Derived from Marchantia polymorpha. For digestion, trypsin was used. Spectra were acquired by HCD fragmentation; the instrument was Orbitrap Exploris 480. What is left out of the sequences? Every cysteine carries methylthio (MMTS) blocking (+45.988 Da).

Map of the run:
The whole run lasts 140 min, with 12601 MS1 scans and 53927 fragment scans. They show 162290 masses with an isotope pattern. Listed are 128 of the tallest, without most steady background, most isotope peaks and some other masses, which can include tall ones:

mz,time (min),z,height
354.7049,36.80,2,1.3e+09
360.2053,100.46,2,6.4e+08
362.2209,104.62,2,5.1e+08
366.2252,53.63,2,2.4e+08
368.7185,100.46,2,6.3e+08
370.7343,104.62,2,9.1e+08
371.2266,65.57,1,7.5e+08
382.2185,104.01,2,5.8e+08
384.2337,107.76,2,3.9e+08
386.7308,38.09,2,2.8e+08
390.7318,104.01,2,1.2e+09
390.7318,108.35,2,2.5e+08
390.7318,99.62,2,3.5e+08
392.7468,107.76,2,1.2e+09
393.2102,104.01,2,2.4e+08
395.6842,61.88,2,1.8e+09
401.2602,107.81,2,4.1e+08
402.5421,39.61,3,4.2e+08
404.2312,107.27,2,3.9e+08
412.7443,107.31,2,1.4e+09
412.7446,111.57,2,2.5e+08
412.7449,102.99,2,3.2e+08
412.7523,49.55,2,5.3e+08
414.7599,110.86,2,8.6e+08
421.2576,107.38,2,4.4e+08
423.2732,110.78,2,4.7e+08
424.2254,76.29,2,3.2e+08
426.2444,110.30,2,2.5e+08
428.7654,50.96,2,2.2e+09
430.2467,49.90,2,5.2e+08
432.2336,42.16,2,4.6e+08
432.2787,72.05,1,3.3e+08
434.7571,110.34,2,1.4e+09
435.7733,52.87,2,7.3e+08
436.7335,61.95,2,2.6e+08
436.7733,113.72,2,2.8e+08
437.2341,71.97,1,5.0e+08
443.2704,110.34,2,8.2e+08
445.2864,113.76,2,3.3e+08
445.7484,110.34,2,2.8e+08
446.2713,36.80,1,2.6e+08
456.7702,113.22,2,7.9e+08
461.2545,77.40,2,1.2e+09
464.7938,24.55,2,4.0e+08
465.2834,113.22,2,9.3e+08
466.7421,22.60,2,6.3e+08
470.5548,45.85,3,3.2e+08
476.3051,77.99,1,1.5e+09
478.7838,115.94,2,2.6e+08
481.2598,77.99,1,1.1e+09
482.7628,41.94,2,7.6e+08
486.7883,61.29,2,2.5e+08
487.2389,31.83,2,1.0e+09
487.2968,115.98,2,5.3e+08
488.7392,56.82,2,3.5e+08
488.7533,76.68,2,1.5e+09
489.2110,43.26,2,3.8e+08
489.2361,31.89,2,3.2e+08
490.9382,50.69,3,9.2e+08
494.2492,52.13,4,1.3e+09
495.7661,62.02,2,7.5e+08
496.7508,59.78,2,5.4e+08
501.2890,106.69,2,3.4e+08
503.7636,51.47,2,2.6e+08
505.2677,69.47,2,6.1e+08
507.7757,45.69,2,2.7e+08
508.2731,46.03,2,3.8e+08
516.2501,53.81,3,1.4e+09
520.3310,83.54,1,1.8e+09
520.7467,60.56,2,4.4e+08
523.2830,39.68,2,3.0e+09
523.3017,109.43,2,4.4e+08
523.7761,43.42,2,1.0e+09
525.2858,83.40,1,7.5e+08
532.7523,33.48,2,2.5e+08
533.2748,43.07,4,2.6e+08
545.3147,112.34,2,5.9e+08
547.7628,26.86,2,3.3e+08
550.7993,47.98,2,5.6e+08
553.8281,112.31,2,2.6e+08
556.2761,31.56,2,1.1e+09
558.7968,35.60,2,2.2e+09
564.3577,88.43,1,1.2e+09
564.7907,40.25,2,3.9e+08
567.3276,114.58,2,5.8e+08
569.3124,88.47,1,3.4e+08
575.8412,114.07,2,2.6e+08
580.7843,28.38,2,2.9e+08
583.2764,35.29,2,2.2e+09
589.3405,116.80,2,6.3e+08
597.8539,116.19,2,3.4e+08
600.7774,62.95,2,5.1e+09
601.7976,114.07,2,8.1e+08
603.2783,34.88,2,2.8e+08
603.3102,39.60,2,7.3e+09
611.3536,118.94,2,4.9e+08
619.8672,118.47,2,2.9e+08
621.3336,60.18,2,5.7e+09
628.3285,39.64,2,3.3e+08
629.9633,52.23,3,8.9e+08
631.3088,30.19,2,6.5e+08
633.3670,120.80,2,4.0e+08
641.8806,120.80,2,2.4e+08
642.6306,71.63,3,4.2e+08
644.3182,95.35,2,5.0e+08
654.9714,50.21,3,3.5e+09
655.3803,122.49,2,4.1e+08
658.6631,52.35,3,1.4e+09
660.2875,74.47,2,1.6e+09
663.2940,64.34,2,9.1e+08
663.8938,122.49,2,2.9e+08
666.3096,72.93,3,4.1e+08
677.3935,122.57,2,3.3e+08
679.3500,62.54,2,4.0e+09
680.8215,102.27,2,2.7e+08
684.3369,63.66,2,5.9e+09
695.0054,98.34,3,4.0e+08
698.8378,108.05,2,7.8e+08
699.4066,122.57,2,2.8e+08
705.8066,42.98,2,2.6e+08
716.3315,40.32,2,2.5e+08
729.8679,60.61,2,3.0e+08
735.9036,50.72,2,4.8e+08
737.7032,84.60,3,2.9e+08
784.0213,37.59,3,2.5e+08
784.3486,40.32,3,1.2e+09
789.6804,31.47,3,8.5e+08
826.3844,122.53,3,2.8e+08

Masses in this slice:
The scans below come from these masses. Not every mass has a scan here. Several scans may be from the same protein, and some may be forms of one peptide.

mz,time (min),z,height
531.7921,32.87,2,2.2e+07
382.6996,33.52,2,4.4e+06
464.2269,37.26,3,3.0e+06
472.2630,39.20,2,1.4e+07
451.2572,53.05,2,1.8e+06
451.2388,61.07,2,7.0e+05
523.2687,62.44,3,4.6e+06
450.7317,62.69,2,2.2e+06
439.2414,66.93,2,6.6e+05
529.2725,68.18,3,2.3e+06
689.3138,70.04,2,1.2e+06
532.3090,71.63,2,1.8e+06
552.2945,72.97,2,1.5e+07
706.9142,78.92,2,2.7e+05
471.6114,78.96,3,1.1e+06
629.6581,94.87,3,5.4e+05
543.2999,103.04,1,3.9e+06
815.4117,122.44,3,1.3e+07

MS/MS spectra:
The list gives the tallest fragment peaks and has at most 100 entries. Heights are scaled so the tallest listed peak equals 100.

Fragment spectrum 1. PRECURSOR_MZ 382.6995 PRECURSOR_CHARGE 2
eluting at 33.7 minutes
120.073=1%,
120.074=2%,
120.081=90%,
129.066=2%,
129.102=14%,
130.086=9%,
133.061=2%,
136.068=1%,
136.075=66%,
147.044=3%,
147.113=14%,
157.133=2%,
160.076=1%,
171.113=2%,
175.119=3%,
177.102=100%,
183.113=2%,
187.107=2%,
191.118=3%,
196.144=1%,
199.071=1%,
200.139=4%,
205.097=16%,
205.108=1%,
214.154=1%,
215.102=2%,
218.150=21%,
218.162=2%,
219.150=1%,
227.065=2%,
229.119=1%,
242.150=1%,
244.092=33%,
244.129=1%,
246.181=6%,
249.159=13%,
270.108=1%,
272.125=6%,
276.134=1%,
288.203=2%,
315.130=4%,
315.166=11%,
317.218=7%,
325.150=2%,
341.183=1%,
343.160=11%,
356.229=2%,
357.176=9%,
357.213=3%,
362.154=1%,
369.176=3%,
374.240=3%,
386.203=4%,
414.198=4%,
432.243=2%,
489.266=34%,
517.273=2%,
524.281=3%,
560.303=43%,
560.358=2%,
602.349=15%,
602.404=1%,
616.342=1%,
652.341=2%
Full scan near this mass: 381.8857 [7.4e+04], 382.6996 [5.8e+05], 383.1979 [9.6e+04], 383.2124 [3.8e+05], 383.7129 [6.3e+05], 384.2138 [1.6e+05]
Annotated peaks: y1 +K at 147.113; y2 +A at 218.150; y3 +V at 317.218; y4 +D at 432.243; y5 +G at 489.266; y6 +A at 560.303; b2 +GF at 205.097; b3 +A at 276.134; y1-H2O at 129.102; y1-NH3 at 130.086; y2-H2O at 200.139; a2 at 177.102; int. AG at 129.066; int. VA at 171.113; int. DV-CO at 187.107; int. DV at 215.102; int. AGD at 244.092; int. GDV at 272.125; int. AGDV at 343.160; imm F at 120.081
What it could be:
1. GFAGDVAK, 99%
From: Uncharacterized protein (Mp_3g11830, A0AAF6AZU5)

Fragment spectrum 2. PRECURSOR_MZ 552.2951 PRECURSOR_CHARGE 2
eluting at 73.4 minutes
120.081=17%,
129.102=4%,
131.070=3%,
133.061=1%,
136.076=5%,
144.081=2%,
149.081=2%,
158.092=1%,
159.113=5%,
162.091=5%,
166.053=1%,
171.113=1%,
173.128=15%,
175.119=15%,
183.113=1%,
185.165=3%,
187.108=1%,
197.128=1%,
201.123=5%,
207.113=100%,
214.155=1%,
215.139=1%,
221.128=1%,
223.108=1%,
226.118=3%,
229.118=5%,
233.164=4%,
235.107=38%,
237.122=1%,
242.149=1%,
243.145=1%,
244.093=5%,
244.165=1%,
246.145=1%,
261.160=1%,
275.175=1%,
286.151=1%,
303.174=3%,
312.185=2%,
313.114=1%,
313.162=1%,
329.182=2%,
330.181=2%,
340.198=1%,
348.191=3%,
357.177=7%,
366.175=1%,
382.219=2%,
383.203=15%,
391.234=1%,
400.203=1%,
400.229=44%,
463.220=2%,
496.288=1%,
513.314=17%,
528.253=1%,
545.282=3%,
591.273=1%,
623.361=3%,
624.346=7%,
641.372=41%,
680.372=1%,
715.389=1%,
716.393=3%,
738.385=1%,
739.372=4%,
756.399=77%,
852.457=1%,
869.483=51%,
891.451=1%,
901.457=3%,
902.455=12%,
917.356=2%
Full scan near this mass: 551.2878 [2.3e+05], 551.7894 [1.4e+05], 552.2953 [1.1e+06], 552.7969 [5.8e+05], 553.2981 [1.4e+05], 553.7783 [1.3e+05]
Annotated peaks: y1 +R at 175.119; y2 +Q at 303.174; y3 +P at 400.229; y4 +L at 513.314; y5 +Q at 641.372; y6 +D at 756.399; y7 +I at 869.483; b2 +SF at 235.107; b3 +I at 348.191; b4 +D at 463.220; b5 +Q at 591.273; y1-NH3 at 158.092; y2-NH3 at 286.151; y3-H2O at 382.219; y3-NH3 at 383.203; y4-NH3 at 496.288; y5-NH3 at 624.346; y6-H2O at 738.385; y6-NH3 at 739.372; y7-NH3 at 852.457; b3-H2O at 330.181; a2 at 207.113; int. ID-CO at 201.123; int. QL-CO at 214.155; int. PQ at 226.118; int. ID at 229.118; int. FI-CO at 233.164; int. QL at 242.149; int. DQ at 244.093; int. FI at 261.160; int. IDQ at 357.177; imm F at 120.081
What it could be:
1. SFIDQLPQR, 99%
From: Uncharacterized protein (Mp_3g11830, A0AAF6AZU5)

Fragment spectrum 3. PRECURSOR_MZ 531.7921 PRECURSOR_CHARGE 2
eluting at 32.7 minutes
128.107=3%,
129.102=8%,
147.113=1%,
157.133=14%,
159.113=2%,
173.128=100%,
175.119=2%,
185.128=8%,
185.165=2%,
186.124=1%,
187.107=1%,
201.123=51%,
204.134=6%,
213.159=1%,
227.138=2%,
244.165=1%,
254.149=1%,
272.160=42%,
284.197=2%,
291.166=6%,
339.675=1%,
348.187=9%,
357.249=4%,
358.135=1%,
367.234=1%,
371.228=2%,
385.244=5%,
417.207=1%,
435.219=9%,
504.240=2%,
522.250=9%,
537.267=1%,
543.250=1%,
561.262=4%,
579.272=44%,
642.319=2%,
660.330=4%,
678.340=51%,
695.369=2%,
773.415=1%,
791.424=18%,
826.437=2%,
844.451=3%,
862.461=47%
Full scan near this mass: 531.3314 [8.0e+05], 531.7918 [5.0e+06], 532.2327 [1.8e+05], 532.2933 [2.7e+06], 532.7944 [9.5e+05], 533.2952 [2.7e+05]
Annotated peaks: y1 +K at 147.113; y2 +G at 204.134; y3 +S at 291.166; y4 +G at 348.187; y5 +S at 435.219; y6 +S at 522.250; y7 +G at 579.272; y8 +V at 678.340; y8^2 at 339.675; y9 +I at 791.424; y10 +A at 862.461; b2 +TV at 201.123; b3 +A at 272.160; b4 +I at 385.244; y1-H2O at 129.102; y2-H2O at 186.124; y2-NH3 at 187.107; y5-H2O at 417.207; y6-H2O at 504.240; y7-H2O at 561.262; y8-H2O at 660.330; y9-H2O at 773.415; y10-H2O at 844.451; b3-H2O at 254.149; b4-H2O at 367.234; a2 at 173.128; a3 at 244.165; a4 at 357.249; int. AI-CO at 157.133; int. AI at 185.128; int. IV-CO at 185.165; int. IV at 213.159; int. VAI at 284.197
What it could be:
1. TVAIVGSSGSGK, 90%
2. TVALVGSSGSGK, 10%
I/L variants: identical fragment masses.
From: Uncharacterized protein (Mp_3g11830, A0AAF6AZU5)

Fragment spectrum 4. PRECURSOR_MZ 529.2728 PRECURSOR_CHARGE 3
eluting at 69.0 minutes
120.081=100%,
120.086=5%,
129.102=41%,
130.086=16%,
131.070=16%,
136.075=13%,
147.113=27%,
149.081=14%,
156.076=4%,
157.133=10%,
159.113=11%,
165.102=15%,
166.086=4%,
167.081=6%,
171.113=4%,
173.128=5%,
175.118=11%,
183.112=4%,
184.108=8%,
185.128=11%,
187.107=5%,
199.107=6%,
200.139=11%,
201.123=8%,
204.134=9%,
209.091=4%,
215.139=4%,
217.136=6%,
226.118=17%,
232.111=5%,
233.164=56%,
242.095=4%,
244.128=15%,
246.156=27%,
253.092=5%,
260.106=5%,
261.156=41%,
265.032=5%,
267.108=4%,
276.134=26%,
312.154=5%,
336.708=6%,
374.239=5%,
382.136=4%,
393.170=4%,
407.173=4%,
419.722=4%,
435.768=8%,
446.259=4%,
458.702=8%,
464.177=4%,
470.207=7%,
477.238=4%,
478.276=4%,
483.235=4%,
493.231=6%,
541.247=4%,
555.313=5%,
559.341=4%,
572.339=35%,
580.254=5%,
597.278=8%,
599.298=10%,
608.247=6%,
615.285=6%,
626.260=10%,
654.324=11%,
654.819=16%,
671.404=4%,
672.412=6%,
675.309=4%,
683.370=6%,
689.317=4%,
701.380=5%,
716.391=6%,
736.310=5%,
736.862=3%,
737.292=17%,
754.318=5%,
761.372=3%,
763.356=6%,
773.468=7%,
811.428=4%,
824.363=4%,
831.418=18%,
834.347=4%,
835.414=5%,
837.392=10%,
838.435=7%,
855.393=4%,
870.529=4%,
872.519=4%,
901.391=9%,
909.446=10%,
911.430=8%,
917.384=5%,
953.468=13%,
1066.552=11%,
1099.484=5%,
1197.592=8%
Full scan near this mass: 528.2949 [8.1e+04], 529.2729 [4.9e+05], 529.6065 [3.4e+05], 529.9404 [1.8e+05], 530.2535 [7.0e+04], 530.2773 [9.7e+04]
Annotated peaks: y1 +K at 147.113; y3 +IN at 374.239; y5 +PT at 572.339; y6 +E at 701.380; y7 +H at 838.435; y7^2 at 419.722; y8 +D at 953.468; y8^2 at 477.238; y9 +I at 1066.552; y10 +M at 1197.592; y10^2 at 599.298; y12^2 +FQ at 736.862; y1-H2O at 129.102; y1-NH3 at 130.086; y2-NH3 at 244.128; y5-NH3 at 555.313; y6-H2O at 683.370; b11-H2O^2 at 654.324; b11-NH3^2 at 654.819; a2 at 233.164; int. DHE at 382.136; int. FQM at 407.173; imm F at 120.081
What it could be:
1. IFQMIDHEPTINK, 99%
From: Uncharacterized protein (Mp_3g11830, A0AAF6AZU5)

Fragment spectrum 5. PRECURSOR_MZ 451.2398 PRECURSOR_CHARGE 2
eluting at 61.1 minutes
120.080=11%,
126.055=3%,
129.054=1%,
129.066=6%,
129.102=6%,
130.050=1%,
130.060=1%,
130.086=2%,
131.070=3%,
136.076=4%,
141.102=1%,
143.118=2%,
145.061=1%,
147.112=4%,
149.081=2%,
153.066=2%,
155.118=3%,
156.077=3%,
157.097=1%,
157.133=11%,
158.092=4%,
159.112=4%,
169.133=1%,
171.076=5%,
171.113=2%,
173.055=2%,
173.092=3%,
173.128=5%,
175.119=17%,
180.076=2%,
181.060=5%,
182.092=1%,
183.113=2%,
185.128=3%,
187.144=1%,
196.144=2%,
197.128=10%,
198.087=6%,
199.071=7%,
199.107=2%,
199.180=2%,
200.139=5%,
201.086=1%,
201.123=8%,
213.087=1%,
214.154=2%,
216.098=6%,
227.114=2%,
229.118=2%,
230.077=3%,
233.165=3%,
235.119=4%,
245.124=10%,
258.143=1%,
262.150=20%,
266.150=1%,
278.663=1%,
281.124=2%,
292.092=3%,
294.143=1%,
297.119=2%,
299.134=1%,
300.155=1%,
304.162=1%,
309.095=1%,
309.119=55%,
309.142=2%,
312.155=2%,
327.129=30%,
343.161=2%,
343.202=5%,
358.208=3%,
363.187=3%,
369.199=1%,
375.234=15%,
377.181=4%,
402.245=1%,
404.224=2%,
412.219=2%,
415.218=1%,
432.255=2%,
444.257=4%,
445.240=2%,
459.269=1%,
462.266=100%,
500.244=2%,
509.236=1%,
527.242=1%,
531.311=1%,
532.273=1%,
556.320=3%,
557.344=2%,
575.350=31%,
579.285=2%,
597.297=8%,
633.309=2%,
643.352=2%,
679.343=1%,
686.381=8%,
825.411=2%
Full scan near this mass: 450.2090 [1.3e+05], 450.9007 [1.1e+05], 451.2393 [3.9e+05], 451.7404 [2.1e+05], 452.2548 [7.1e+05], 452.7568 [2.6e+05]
Annotated peaks: y1 +R at 175.119; y2 +S at 262.150; y3 +L at 375.234; y4 +S at 462.266; y5 +I at 575.350; b2 +[Gln->pyro-Glu]-QS at 199.071; b3 +Q at 327.129; b5 +IS at 527.242; y1-NH3 at 158.092; y2-NH3 at 245.124; y3-NH3 at 358.208; y4-H2O at 444.257; y4-NH3 at 445.240; y5-H2O at 557.344; y6-NH3 at 686.381; y6-H2O^2 at 343.202; b2-H2O at 181.060; b3-H2O at 309.119; b5-H2O at 509.236; a2 at 171.076; a3 at 299.134; int. IS-CO at 173.128; int. IS-H2O at 183.113; int. SQ-H2O at 198.087; int. IS at 201.123; int. SQ at 216.098
What it could be:
1. [Gln->pyro-Glu]-QSQISLSR, 99%
From: Uncharacterized protein (Mp_3g11830, A0AAF6AZU5)

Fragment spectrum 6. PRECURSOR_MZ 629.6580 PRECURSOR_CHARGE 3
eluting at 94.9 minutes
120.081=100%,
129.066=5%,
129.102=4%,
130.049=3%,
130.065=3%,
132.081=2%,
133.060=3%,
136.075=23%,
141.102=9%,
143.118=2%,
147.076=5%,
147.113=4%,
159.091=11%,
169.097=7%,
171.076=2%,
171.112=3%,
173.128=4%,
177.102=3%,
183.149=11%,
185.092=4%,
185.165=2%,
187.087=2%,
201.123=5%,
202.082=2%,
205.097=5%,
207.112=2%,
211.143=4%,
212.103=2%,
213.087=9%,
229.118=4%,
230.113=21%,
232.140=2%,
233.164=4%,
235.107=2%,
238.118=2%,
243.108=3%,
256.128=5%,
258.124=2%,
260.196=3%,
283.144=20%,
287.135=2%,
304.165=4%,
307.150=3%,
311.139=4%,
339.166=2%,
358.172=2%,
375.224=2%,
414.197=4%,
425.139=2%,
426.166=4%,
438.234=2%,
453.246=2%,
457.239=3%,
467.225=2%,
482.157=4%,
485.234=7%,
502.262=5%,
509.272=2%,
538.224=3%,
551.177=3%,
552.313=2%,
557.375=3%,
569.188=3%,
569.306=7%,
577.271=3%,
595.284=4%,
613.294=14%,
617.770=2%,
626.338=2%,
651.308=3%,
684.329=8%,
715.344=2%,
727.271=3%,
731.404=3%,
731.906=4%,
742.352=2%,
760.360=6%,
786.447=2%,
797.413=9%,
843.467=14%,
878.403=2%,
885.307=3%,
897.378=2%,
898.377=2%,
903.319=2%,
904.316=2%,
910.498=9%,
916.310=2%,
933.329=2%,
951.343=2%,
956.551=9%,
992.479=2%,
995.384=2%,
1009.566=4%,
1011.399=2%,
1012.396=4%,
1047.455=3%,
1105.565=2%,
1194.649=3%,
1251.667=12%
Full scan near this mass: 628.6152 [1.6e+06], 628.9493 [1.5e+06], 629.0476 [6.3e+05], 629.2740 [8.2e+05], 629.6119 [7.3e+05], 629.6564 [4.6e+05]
Annotated peaks: y1 +K at 147.113; y2 +L at 260.196; y3 +D at 375.224; y5 +GH at 569.306; y6 +D at 684.329; y7 +L at 797.413; y8 +L at 910.498; y9 +V at 1009.566; y11 +GQ at 1194.649; y12 +G at 1251.667; y12^2 at 626.338; y14^2 +PI at 731.404; b2 +FY at 311.139; b3 +D at 426.166; b8 at 878.403; y1-H2O at 129.102; a2 at 283.144; int. IG-CO at 143.118; int. IG at 171.112; int. PI-CO at 183.149; int. DP-CO at 185.092; int. LD-CO at 201.123; int. PI at 211.143; int. DP at 213.087; int. LD at 229.118; int. GGQ at 243.108; int. DGHD at 425.139; int. PIGGQ at 453.246; int. PIGGQV at 552.313; imm F at 120.081; imm Y at 136.075; y14^2 13C at 731.906
What it could be:
1. FYDPIGGQVLLDGHDLK, 99%
From: Uncharacterized protein (Mp_3g11830, A0AAF6AZU5)

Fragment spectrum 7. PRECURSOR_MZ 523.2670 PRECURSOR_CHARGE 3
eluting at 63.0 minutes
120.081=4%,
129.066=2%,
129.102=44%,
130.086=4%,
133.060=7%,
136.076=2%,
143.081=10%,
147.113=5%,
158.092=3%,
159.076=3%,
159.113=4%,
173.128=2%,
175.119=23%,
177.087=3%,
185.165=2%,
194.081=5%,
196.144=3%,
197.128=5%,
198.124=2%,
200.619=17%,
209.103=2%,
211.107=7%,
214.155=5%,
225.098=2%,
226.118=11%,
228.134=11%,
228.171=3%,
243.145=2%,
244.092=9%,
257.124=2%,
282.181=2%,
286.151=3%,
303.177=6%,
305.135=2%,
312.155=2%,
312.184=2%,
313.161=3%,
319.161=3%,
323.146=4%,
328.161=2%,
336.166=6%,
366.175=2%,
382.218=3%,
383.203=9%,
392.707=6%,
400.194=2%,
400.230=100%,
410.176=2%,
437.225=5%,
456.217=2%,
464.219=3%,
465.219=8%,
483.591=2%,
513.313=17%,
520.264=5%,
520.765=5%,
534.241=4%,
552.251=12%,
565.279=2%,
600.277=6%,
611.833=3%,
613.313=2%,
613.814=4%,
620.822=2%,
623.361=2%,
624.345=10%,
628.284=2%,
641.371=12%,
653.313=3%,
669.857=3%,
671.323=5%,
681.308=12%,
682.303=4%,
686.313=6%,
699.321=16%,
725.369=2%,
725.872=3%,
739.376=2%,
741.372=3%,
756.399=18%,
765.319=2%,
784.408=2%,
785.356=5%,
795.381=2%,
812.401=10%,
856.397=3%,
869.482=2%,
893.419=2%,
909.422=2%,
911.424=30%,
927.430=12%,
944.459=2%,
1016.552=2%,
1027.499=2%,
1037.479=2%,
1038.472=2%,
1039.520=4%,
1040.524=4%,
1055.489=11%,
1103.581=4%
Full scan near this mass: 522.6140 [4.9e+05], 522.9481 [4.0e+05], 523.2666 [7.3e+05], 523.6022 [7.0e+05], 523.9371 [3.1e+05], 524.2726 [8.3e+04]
Against scan 2, this peptide measures about 464.20 Da heavier. The peaks in common include scan 2's y1, y2, y3, y4, y5, y6 and y7. Shifted by that mass: that scan's b2 to 699.321 (b7 here), b3 to 812.401 (b8 here), b4 to 927.430 (b9 here), b5 to 1055.489 (b10 here).
Annotated peaks: y1 +R at 175.119; y2 +Q at 303.177; y3 +P at 400.230; y3^2 at 200.619; y4 +L at 513.313; y5 +Q at 641.371; y6 +D at 756.399; y7 +I at 869.482; y8 +F at 1016.552; y9 +S at 1103.581; y10^2 +H at 620.822; b2 +AA at 143.081; b3 +N at 257.124; b4 +A at 328.161; b5 +H at 465.219; b6 +S at 552.251; b7 +F at 699.321; b8 +I at 812.401; b9 +D at 927.430; b9^2 at 464.219; b10 +Q at 1055.489; y1-NH3 at 158.092; y2-NH3 at 286.151; y3-H2O at 382.218; y3-NH3 at 383.203; y5-NH3 at 624.345; y6-NH3 at 739.376; b6-H2O at 534.241; b7-H2O at 681.308; b8-NH3 at 795.381; b9-H2O at 909.422; b10-H2O at 1037.479; b10-NH3 at 1038.472; a5 at 437.225; a7 at 671.323; a8 at 784.408; a10 at 1027.499; int. PQ-CO at 198.124; int. AH at 209.103; int. HS at 225.098; int. PQ at 226.118; int. DQ at 244.092; int. NAH at 323.146; int. NAHS at 410.176; imm F at 120.081
What it could be:
1. AANAHSFIDQLPQR, 90%
From: Uncharacterized protein (Mp_3g11830, A0AAF6AZU5)
Apparently also in the isolation window: VQLSVKPQYGFGDK [z=3] - y1 at 147.113; b2 at 228.134; y3 at 319.161; y6 at 686.313; y8 at 911.424; y9 at 1039.520

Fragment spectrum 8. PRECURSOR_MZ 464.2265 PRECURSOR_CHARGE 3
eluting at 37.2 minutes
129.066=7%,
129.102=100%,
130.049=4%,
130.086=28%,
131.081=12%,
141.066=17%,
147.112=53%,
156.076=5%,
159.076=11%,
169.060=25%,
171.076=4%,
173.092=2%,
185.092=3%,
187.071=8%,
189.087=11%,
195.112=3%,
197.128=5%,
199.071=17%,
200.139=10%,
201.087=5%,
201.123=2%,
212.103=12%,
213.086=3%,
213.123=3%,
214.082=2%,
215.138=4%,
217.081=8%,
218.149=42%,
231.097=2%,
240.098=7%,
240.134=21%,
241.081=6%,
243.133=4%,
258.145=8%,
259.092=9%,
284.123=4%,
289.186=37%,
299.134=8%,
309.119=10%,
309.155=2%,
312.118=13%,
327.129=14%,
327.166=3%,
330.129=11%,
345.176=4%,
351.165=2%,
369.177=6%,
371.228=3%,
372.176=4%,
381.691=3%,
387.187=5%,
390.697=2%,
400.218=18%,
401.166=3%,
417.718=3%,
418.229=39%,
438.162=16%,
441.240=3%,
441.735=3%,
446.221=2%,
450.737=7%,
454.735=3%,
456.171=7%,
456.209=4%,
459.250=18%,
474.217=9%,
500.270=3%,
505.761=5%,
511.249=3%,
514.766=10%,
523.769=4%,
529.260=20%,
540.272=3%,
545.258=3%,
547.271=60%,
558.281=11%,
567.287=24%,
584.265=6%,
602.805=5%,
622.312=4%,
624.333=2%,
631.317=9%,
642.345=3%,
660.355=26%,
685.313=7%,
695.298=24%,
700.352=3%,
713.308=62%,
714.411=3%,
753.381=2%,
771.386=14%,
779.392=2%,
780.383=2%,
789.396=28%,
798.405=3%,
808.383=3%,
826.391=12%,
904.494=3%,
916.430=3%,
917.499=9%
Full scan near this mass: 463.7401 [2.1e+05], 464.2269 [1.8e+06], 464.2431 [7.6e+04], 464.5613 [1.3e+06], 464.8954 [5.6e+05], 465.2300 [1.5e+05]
Annotated peaks: y1 +K at 147.112; y2 +A at 218.149; y3 +A at 289.186; y4 +E at 418.229; y5 +E at 547.271; y6 +I at 660.355; y7 +E at 789.396; y8 +K at 917.499; y8^2 at 459.250; y9^2 +E at 523.769; y10^2 +S at 567.287; y11^2 +A at 602.805; y12^2 +G at 631.317; b2 +EG at 187.071; y1-H2O at 129.102; y1-NH3 at 130.086; y2-H2O at 200.139; y2-NH3 at 201.123; y4-H2O at 400.218; y5-H2O at 529.260; y6-H2O at 642.345; y7-H2O at 771.386; y8-NH3^2 at 450.737; y9-H2O^2 at 514.766; y10-H2O^2 at 558.281; y12-H2O^2 at 622.312; b2-H2O at 169.060; b3-H2O at 240.098; b4-H2O at 327.129; b5-H2O at 456.171; b6-H2O at 584.265; b7-H2O at 713.308; b8-H2O at 826.391; a2 at 159.076; int. GA at 129.066; int. EA-CO at 173.092; int. SE-CO at 189.087; int. SE-H2O at 199.071; int. EA at 201.087; int. EI-CO at 215.138; int. SE at 217.081; int. EE-CO at 231.097; int. EK-H2O at 240.134; int. EE-H2O at 241.081; int. EI at 243.133; int. EK at 258.145; int. EE at 259.092; int. EEA-H2O at 312.118; int. SEK-H2O at 327.166; int. EEA at 330.129; int. SEK at 345.176; int. EKE-H2O at 369.177; int. KEI at 371.228; int. EIE at 372.176; int. EKE at 387.187; int. EEAA at 401.166; int. SEKE at 474.217; int. EKEI at 500.270
What it could be:
1. EGASEKEIEEAAK, 99%
From: Uncharacterized protein (Mp_3g11830, A0AAF6AZU5)

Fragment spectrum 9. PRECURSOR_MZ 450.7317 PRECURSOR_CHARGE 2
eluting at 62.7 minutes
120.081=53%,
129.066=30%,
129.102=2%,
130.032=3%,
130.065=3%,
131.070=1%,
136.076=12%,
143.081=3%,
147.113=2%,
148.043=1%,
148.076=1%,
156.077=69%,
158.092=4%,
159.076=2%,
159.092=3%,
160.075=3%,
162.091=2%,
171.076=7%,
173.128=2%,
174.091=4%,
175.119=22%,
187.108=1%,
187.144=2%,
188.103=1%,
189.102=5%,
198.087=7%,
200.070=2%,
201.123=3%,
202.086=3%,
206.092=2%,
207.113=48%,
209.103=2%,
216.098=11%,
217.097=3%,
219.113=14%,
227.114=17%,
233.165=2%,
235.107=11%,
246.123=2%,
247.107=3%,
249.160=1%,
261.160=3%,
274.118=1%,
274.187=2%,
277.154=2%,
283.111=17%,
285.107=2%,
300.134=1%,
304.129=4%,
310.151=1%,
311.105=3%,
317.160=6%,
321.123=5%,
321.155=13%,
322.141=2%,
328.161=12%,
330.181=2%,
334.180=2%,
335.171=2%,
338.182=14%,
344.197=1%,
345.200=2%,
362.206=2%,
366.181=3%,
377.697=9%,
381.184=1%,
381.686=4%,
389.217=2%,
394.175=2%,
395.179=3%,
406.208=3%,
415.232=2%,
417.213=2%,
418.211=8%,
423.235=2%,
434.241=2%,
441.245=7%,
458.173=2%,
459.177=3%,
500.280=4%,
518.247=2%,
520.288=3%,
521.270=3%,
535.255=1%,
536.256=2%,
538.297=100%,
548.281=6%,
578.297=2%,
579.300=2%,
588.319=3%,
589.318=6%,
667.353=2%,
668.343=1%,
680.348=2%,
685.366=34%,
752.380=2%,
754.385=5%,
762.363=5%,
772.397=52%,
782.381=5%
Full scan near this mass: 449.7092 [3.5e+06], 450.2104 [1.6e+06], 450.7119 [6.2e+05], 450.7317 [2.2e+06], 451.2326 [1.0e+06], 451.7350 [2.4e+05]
Annotated peaks: y1 +R at 175.119; y2 +Y at 338.182; y4 +SL at 538.297; y5 +F at 685.366; y6 +S at 772.397; b2 +GA at 129.066; b3 +S at 216.098; y1-NH3 at 158.092; y2-NH3 at 321.155; y3-NH3 at 434.241; y4-H2O at 520.288; y4-NH3 at 521.270; y5-H2O at 667.353; y5-NH3 at 668.343; y5-H2O^2 at 334.180; y6-H2O at 754.385; y6-H2O^2 at 377.697; b3-H2O at 198.087; a3 at 188.103; int. AS at 159.076; int. SL-CO at 173.128; int. SL at 201.123; int. SF-CO at 207.113; int. SF-H2O at 217.097; int. SF at 235.107; int. LY-CO at 249.160; int. LY at 277.154; int. SFS-H2O at 304.129; int. SFS at 322.141; imm F at 120.081; imm Y at 136.076
What it could be:
1. GASFSLYR, 80%
2. something else, 20%
From: Uncharacterized protein (Mp_3g11830, A0AAF6AZU5), if the peptide is right

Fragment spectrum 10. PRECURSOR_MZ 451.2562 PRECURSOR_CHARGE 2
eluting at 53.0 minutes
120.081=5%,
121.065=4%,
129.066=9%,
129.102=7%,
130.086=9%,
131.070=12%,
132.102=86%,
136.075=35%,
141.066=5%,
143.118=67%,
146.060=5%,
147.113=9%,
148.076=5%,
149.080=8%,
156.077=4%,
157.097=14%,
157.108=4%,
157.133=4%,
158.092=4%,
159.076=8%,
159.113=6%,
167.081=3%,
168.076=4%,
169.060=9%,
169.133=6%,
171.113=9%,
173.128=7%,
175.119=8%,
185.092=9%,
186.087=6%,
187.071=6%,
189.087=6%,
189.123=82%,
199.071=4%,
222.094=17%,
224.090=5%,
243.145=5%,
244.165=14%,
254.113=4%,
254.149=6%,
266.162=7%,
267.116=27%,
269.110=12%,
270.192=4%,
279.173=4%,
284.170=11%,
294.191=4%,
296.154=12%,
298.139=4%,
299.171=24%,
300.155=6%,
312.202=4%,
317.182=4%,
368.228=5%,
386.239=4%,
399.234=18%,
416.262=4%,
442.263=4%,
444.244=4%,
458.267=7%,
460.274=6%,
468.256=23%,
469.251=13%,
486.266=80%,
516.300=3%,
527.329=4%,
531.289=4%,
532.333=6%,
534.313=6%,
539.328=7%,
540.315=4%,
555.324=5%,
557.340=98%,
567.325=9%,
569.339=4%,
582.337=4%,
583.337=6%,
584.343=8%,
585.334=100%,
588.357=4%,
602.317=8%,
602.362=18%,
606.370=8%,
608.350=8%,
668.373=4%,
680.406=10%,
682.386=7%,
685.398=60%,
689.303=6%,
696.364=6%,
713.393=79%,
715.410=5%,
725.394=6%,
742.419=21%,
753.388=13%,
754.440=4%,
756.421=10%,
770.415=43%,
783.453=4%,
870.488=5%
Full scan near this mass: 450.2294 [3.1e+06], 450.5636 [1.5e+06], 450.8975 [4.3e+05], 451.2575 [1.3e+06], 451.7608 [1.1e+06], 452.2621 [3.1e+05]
Annotated peaks: y1 +L at 132.102; y2 +G at 189.123; y3 +Q at 317.182; b2 +RL at 270.192; b3 +E at 399.234; b4 +S at 486.266; b5 +V at 585.334; b6 +Q at 713.393; b7 +G at 770.415; y2-H2O at 171.113; y3-H2O at 299.171; y3-NH3 at 300.155; b4-H2O at 468.256; b5-H2O at 567.325; b6-NH3 at 696.364; b7-NH3 at 753.388; a5 at 557.340; a6 at 685.398; a7 at 742.419; int. QG-CO at 158.092; int. QG at 186.087
What it could be:
1. RLESVQGL, 99%
From: Uncharacterized protein (Mp_3g11830, A0AAF6AZU5)

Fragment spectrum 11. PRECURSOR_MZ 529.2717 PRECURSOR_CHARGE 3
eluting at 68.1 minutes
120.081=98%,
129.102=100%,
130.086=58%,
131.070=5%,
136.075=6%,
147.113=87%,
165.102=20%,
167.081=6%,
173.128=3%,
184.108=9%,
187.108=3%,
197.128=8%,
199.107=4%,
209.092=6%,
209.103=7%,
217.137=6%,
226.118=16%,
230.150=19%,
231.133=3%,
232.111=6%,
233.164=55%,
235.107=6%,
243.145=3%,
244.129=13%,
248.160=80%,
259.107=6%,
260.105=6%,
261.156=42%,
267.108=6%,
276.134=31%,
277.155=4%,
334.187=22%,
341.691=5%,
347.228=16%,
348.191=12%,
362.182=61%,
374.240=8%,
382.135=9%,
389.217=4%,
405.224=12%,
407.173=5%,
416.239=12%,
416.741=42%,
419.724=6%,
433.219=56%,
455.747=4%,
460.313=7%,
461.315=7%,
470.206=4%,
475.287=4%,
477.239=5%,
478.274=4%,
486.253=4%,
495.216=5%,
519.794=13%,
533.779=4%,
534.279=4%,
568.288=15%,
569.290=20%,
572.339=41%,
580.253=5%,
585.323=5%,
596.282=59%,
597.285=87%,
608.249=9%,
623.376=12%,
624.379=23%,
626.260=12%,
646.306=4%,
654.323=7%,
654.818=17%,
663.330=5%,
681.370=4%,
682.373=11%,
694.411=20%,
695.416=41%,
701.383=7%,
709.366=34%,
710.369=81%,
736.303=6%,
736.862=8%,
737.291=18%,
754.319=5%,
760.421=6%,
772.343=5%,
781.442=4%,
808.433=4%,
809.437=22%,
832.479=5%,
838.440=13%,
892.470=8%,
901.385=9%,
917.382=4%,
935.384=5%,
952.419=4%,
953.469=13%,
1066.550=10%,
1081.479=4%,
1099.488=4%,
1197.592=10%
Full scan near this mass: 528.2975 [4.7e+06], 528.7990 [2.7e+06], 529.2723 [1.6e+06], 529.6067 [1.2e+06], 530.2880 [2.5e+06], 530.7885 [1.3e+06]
The same precursor as scan 4. Recurring here: that scan's y6, y7, y7^2, y8, y8^2, y9, y10 and y12^2.
Annotated peaks: y1 +K at 147.113; y3 +IN at 374.240; y4 +T at 475.287; y5 +P at 572.339; y6 +E at 701.383; y7 +H at 838.440; y7^2 at 419.724; y8 +D at 953.469; y8^2 at 477.239; y9 +I at 1066.550; y9^2 at 533.779; y10 +M at 1197.592; y12^2 +FQ at 736.862; b2 +IF at 261.156; b3 +Q at 389.217; b11^2 at 663.330; y1-H2O at 129.102; y1-NH3 at 130.086; y2-H2O at 243.145; y2-NH3 at 244.129; b11-H2O^2 at 654.323; b11-NH3^2 at 654.818; a2 at 233.164; int. DHE at 382.135; int. FQM at 407.173; int. IDHE at 495.216; imm F at 120.081; y9^2 13C at 534.279
What it could be:
1. IFQMIDHEPTINK, 99%
From: Uncharacterized protein (Mp_3g11830, A0AAF6AZU5)

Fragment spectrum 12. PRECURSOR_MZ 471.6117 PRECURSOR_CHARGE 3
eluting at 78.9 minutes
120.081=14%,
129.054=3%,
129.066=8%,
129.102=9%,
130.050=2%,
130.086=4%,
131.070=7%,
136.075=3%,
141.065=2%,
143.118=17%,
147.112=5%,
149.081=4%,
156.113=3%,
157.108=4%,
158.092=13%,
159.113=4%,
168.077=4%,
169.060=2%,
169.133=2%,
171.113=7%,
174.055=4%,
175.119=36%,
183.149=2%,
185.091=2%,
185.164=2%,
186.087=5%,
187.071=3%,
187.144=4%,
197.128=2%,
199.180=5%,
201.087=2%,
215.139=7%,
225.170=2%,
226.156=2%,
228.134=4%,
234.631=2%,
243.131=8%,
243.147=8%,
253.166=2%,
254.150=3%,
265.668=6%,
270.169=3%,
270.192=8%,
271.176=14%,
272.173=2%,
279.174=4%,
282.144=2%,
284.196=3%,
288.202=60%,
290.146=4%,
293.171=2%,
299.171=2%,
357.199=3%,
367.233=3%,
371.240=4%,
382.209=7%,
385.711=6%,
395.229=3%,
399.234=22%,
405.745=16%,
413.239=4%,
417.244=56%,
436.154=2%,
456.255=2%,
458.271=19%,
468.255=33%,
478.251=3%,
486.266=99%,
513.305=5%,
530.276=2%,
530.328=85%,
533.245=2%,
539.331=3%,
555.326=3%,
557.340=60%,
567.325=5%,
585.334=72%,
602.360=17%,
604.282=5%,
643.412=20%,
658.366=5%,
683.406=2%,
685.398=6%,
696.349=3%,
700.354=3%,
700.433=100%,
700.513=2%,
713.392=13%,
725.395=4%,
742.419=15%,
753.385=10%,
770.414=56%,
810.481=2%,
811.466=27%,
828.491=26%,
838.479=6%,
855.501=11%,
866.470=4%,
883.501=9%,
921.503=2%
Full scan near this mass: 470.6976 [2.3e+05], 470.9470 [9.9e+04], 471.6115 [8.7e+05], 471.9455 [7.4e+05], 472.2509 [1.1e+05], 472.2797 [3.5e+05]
Against scan 10, this peptide measures about 511.32 Da heavier. The peaks in common include that scan's b2, b3, b4, b5, b6 and b7. Shifted by that mass: scan 10's y1 to 643.412 (y5 here), y2 to 700.433 (y6 here), y3 to 828.491 (y7 here).
Annotated peaks: y1 +R at 175.119; y2 +L at 288.202; y3 +E at 417.244; y4 +I at 530.328; y4^2 at 265.668; y5 +L at 643.412; y6 +G at 700.433; y7 +Q at 828.491; b2 +RL at 270.192; b3 +E at 399.234; b4 +S at 486.266; b5 +V at 585.334; b5^2 at 293.171; b6 +Q at 713.392; b6^2 at 357.199; b7 +G at 770.414; b7^2 at 385.711; b8 +L at 883.501; y1-H2O at 157.108; y1-NH3 at 158.092; y2-NH3 at 271.176; y4-NH3 at 513.305; y6-NH3 at 683.406; y7-H2O at 810.481; y7-NH3 at 811.466; y7-H2O^2 at 405.745; b2-NH3 at 253.166; b3-NH3 at 382.209; b4-H2O at 468.255; b4-H2O^2 at 234.631; b5-H2O at 567.325; b7-NH3 at 753.385; b8-NH3 at 866.470; a3 at 371.240; a4 at 458.271; a5 at 557.340; a6 at 685.398; a7 at 742.419; a8 at 855.501; int. GL-CO at 143.118; int. GL at 171.113; int. QG at 186.087; int. LE-CO at 215.139; int. VQ at 228.134; int. LE at 243.131; int. GLI at 284.196; int. QGL at 299.171; int. GLIE at 413.239
What it could be:
1. RLESVQGLIELR, 99%
From: Uncharacterized protein (Mp_3g11830, A0AAF6AZU5)

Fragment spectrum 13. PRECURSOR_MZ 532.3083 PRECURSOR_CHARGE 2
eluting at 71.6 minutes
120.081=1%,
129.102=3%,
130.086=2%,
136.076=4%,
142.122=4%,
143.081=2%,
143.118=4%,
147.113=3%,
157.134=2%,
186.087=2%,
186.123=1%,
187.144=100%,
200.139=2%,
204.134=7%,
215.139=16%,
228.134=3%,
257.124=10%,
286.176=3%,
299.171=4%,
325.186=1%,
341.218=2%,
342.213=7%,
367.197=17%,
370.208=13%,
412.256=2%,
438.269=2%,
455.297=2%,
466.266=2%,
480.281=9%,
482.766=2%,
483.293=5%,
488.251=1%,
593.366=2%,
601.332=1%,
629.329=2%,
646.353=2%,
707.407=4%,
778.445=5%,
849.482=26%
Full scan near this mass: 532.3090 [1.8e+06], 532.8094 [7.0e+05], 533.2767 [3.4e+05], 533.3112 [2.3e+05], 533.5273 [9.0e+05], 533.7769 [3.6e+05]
Annotated peaks: y1 +K at 147.113; y2 +G at 204.134; y3 +Y at 367.197; y4 +L at 480.281; y5 +I at 593.366; y6 +N at 707.407; y7 +A at 778.445; y8 +A at 849.482; b2 +TI at 215.139; b3 +A at 286.176; y1-H2O at 129.102; y1-NH3 at 130.086; y2-H2O at 186.123; a2 at 187.144; int. AA at 143.081; int. AN at 186.087; int. NI-CO at 200.139; int. NI at 228.134; int. AAN at 257.124; int. ANI at 299.171; int. NIL at 341.218; int. IAAN at 370.208; int. ANIL at 412.256; imm Y at 136.076
What it could be:
1. TIAANILYGK, 99%
From: Uncharacterized protein (Mp_3g11830, A0AAF6AZU5)

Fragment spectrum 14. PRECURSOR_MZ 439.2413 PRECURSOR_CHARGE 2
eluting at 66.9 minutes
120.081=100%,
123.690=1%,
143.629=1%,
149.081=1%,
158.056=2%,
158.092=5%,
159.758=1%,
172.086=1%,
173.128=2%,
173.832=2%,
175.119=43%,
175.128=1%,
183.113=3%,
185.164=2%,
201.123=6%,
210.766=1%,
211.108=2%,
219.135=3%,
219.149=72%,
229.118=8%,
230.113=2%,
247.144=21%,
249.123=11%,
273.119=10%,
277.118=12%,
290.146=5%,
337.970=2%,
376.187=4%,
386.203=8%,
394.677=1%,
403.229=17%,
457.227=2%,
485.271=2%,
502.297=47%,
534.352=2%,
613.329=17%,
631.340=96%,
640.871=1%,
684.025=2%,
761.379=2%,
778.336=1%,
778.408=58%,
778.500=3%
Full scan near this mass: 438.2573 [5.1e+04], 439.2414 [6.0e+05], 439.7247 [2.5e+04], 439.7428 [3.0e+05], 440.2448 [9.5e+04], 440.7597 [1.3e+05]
Annotated peaks: y1 +R at 175.119; y2 +D at 290.146; y3 +L at 403.229; y4 +V at 502.297; y5 +E at 631.340; y6 +F at 778.408; b2 +VF at 247.144; b3 +E at 376.187; y1-NH3 at 158.092; y2-NH3 at 273.119; y3-NH3 at 386.203; y4-NH3 at 485.271; y5-H2O at 613.329; y6-NH3 at 761.379; a2 at 219.149; int. EV-CO at 201.123; int. EV-H2O at 211.108; int. EV at 229.118; int. FE-CO at 249.123; int. FE at 277.118; int. EVLD at 457.227; imm F at 120.081
What it could be:
1. VFEVLDR, 99%
From: Uncharacterized protein (Mp_3g11830, A0AAF6AZU5)

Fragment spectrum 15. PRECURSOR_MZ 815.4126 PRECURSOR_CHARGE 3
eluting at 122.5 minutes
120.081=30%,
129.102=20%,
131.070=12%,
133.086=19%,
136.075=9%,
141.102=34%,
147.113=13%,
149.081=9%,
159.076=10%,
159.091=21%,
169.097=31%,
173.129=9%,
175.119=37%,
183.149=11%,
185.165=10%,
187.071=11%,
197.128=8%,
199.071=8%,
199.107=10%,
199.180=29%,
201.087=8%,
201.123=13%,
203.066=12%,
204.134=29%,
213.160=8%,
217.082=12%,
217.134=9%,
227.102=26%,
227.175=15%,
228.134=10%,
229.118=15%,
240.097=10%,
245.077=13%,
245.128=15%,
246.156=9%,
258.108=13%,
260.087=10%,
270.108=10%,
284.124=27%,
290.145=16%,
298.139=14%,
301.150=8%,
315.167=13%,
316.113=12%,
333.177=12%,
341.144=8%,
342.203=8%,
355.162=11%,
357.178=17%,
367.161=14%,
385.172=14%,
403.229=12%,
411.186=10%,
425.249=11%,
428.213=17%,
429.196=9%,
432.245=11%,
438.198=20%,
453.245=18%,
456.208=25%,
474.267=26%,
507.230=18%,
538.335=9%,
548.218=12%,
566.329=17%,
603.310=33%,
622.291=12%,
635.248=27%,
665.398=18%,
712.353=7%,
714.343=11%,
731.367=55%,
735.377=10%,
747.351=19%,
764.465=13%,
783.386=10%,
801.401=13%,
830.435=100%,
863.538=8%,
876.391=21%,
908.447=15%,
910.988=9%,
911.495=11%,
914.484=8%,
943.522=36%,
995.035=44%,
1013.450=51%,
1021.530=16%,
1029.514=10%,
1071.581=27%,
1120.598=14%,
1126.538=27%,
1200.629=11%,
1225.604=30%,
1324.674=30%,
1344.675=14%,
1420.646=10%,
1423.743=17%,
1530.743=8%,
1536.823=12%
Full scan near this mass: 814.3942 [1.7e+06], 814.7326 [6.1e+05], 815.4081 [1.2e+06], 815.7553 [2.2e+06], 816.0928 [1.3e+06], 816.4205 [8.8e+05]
Annotated peaks: y1 +R at 175.119; y2 +D at 290.145; y3 +L at 403.229; y4 +A at 474.267; y5 +E at 603.310; y6 +Q at 731.367; y7 +V at 830.435; y8 +I at 943.522; y9 +Q at 1071.581; y10 +E at 1200.629; y12 +GS at 1344.675; y14 +DA at 1530.743; b2 +LL at 227.175; b3 +D at 342.203; b8 at 801.401; b9 +L at 914.484; b10 +D at 1029.514; y6-NH3 at 714.343; b7-H2O at 712.353; b8-H2O at 783.386; a2 at 199.180; int. DEA at 316.113; int. VQE at 357.178; int. VQEA at 428.213; int. LDEA at 429.196
What it could be:
1. LLDEATSALDAGSEQIVQEALDR, 90%
From: Uncharacterized protein (Mp_3g11830, A0AAF6AZU5)

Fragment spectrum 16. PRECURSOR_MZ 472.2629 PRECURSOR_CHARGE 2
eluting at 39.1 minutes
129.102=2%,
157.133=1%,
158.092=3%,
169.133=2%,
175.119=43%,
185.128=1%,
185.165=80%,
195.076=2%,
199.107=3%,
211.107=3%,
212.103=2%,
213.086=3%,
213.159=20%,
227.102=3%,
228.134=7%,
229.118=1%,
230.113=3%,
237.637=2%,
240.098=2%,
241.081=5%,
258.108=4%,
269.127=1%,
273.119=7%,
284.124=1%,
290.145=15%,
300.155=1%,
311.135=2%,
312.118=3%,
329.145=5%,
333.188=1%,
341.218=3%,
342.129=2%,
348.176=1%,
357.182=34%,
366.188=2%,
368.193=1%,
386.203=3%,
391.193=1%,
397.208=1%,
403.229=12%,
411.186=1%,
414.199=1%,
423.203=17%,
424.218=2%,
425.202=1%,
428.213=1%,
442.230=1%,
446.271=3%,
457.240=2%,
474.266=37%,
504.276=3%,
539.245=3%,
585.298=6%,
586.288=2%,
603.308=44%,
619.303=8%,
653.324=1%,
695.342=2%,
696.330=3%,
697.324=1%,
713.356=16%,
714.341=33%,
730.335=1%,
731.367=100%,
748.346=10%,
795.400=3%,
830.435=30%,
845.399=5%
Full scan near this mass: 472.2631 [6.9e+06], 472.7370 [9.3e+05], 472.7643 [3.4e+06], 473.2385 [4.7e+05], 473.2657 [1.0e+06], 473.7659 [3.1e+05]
Relative to scan 15, the neutral mass is about 1500.70 Da lighter. The peaks in common include scan 15's y1, y2, y3, y4, y5, y6 and y7.
Annotated peaks: y1 +R at 175.119; y2 +D at 290.145; y3 +L at 403.229; y4 +A at 474.266; y4^2 at 237.637; y5 +E at 603.308; y6 +Q at 731.367; y6^2 at 366.188; y7 +V at 830.435; b2 +IV at 213.159; b3 +Q at 341.218; y1-NH3 at 158.092; y2-NH3 at 273.119; y3-NH3 at 386.203; y4-NH3 at 457.240; y5-H2O at 585.298; y5-NH3 at 586.288; y6-H2O at 713.356; y6-NH3 at 714.341; y6-H2O^2 at 357.182; a2 at 185.165; int. AL-CO at 157.133; int. AL at 185.128; int. VQ at 228.134; int. LD at 229.118; int. QE-CO at 230.113; int. QE-H2O at 240.098; int. QE at 258.108; int. ALD at 300.155; int. QEA-H2O at 311.135; int. QEA at 329.145; int. VQEA at 428.213; int. QEAL at 442.230
What it could be:
1. IVQEALDR, 90%
2. IVQEAIDR, 10%
I/L variants: identical fragment masses.
From: Uncharacterized protein (Mp_3g11830, A0AAF6AZU5)
Apparently also in the isolation window: VPEDLTDR [z=2] - y3 at 391.193; y4 at 504.276; y5 at 619.303; y6 at 748.346; y7 at 845.399

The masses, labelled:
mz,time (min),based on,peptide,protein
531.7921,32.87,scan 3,TVAIVGSSGSGK,Uncharacterized protein (A0AAF6AZU5)
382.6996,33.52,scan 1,GFAGDVAK,Uncharacterized protein (A0AAF6AZU5)
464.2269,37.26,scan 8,EGASEKEIEEAAK,Uncharacterized protein (A0AAF6AZU5)
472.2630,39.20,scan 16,IVQEALDR,Uncharacterized protein (A0AAF6AZU5)
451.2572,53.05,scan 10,RLESVQGL,Uncharacterized protein (A0AAF6AZU5)
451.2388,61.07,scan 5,[Gln->pyro-Glu]-QSQISLSR,Uncharacterized protein (A0AAF6AZU5)
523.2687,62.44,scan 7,AANAHSFIDQLPQR,Uncharacterized protein (A0AAF6AZU5)
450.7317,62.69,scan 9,GASFSLYR (uncertain),"Uncharacterized protein (A0AAF6AZU5), if the peptide is right"
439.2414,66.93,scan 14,VFEVLDR,Uncharacterized protein (A0AAF6AZU5)
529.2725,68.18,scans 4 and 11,IFQMIDHEPTINK,Uncharacterized protein (A0AAF6AZU5)
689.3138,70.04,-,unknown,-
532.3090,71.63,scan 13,TIAANILYGK,Uncharacterized protein (A0AAF6AZU5)
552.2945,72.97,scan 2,SFIDQLPQR,Uncharacterized protein (A0AAF6AZU5)
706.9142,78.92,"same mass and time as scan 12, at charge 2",RLESVQGLIELR,Uncharacterized protein (A0AAF6AZU5)
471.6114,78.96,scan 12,RLESVQGLIELR,Uncharacterized protein (A0AAF6AZU5)
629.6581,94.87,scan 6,FYDPIGGQVLLDGHDLK,Uncharacterized protein (A0AAF6AZU5)
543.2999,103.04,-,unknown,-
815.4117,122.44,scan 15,LLDEATSALDAGSEQIVQEALDR,Uncharacterized protein (A0AAF6AZU5)

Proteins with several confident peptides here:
- Scans 1, 2, 3, 4, 5, 6, 7, 8, 10, 11, 12, 13, 14, 15 and 16: 14 peptides of Uncharacterized protein (Mp_3g11830, A0AAF6AZU5). These scans cover residues 383-395, 402-413, 440-451, 461-477, 501-537, 571-593, 668-675, 911-918 and 1038-1044 of its 1309 residues. Scan 9 may belong here too.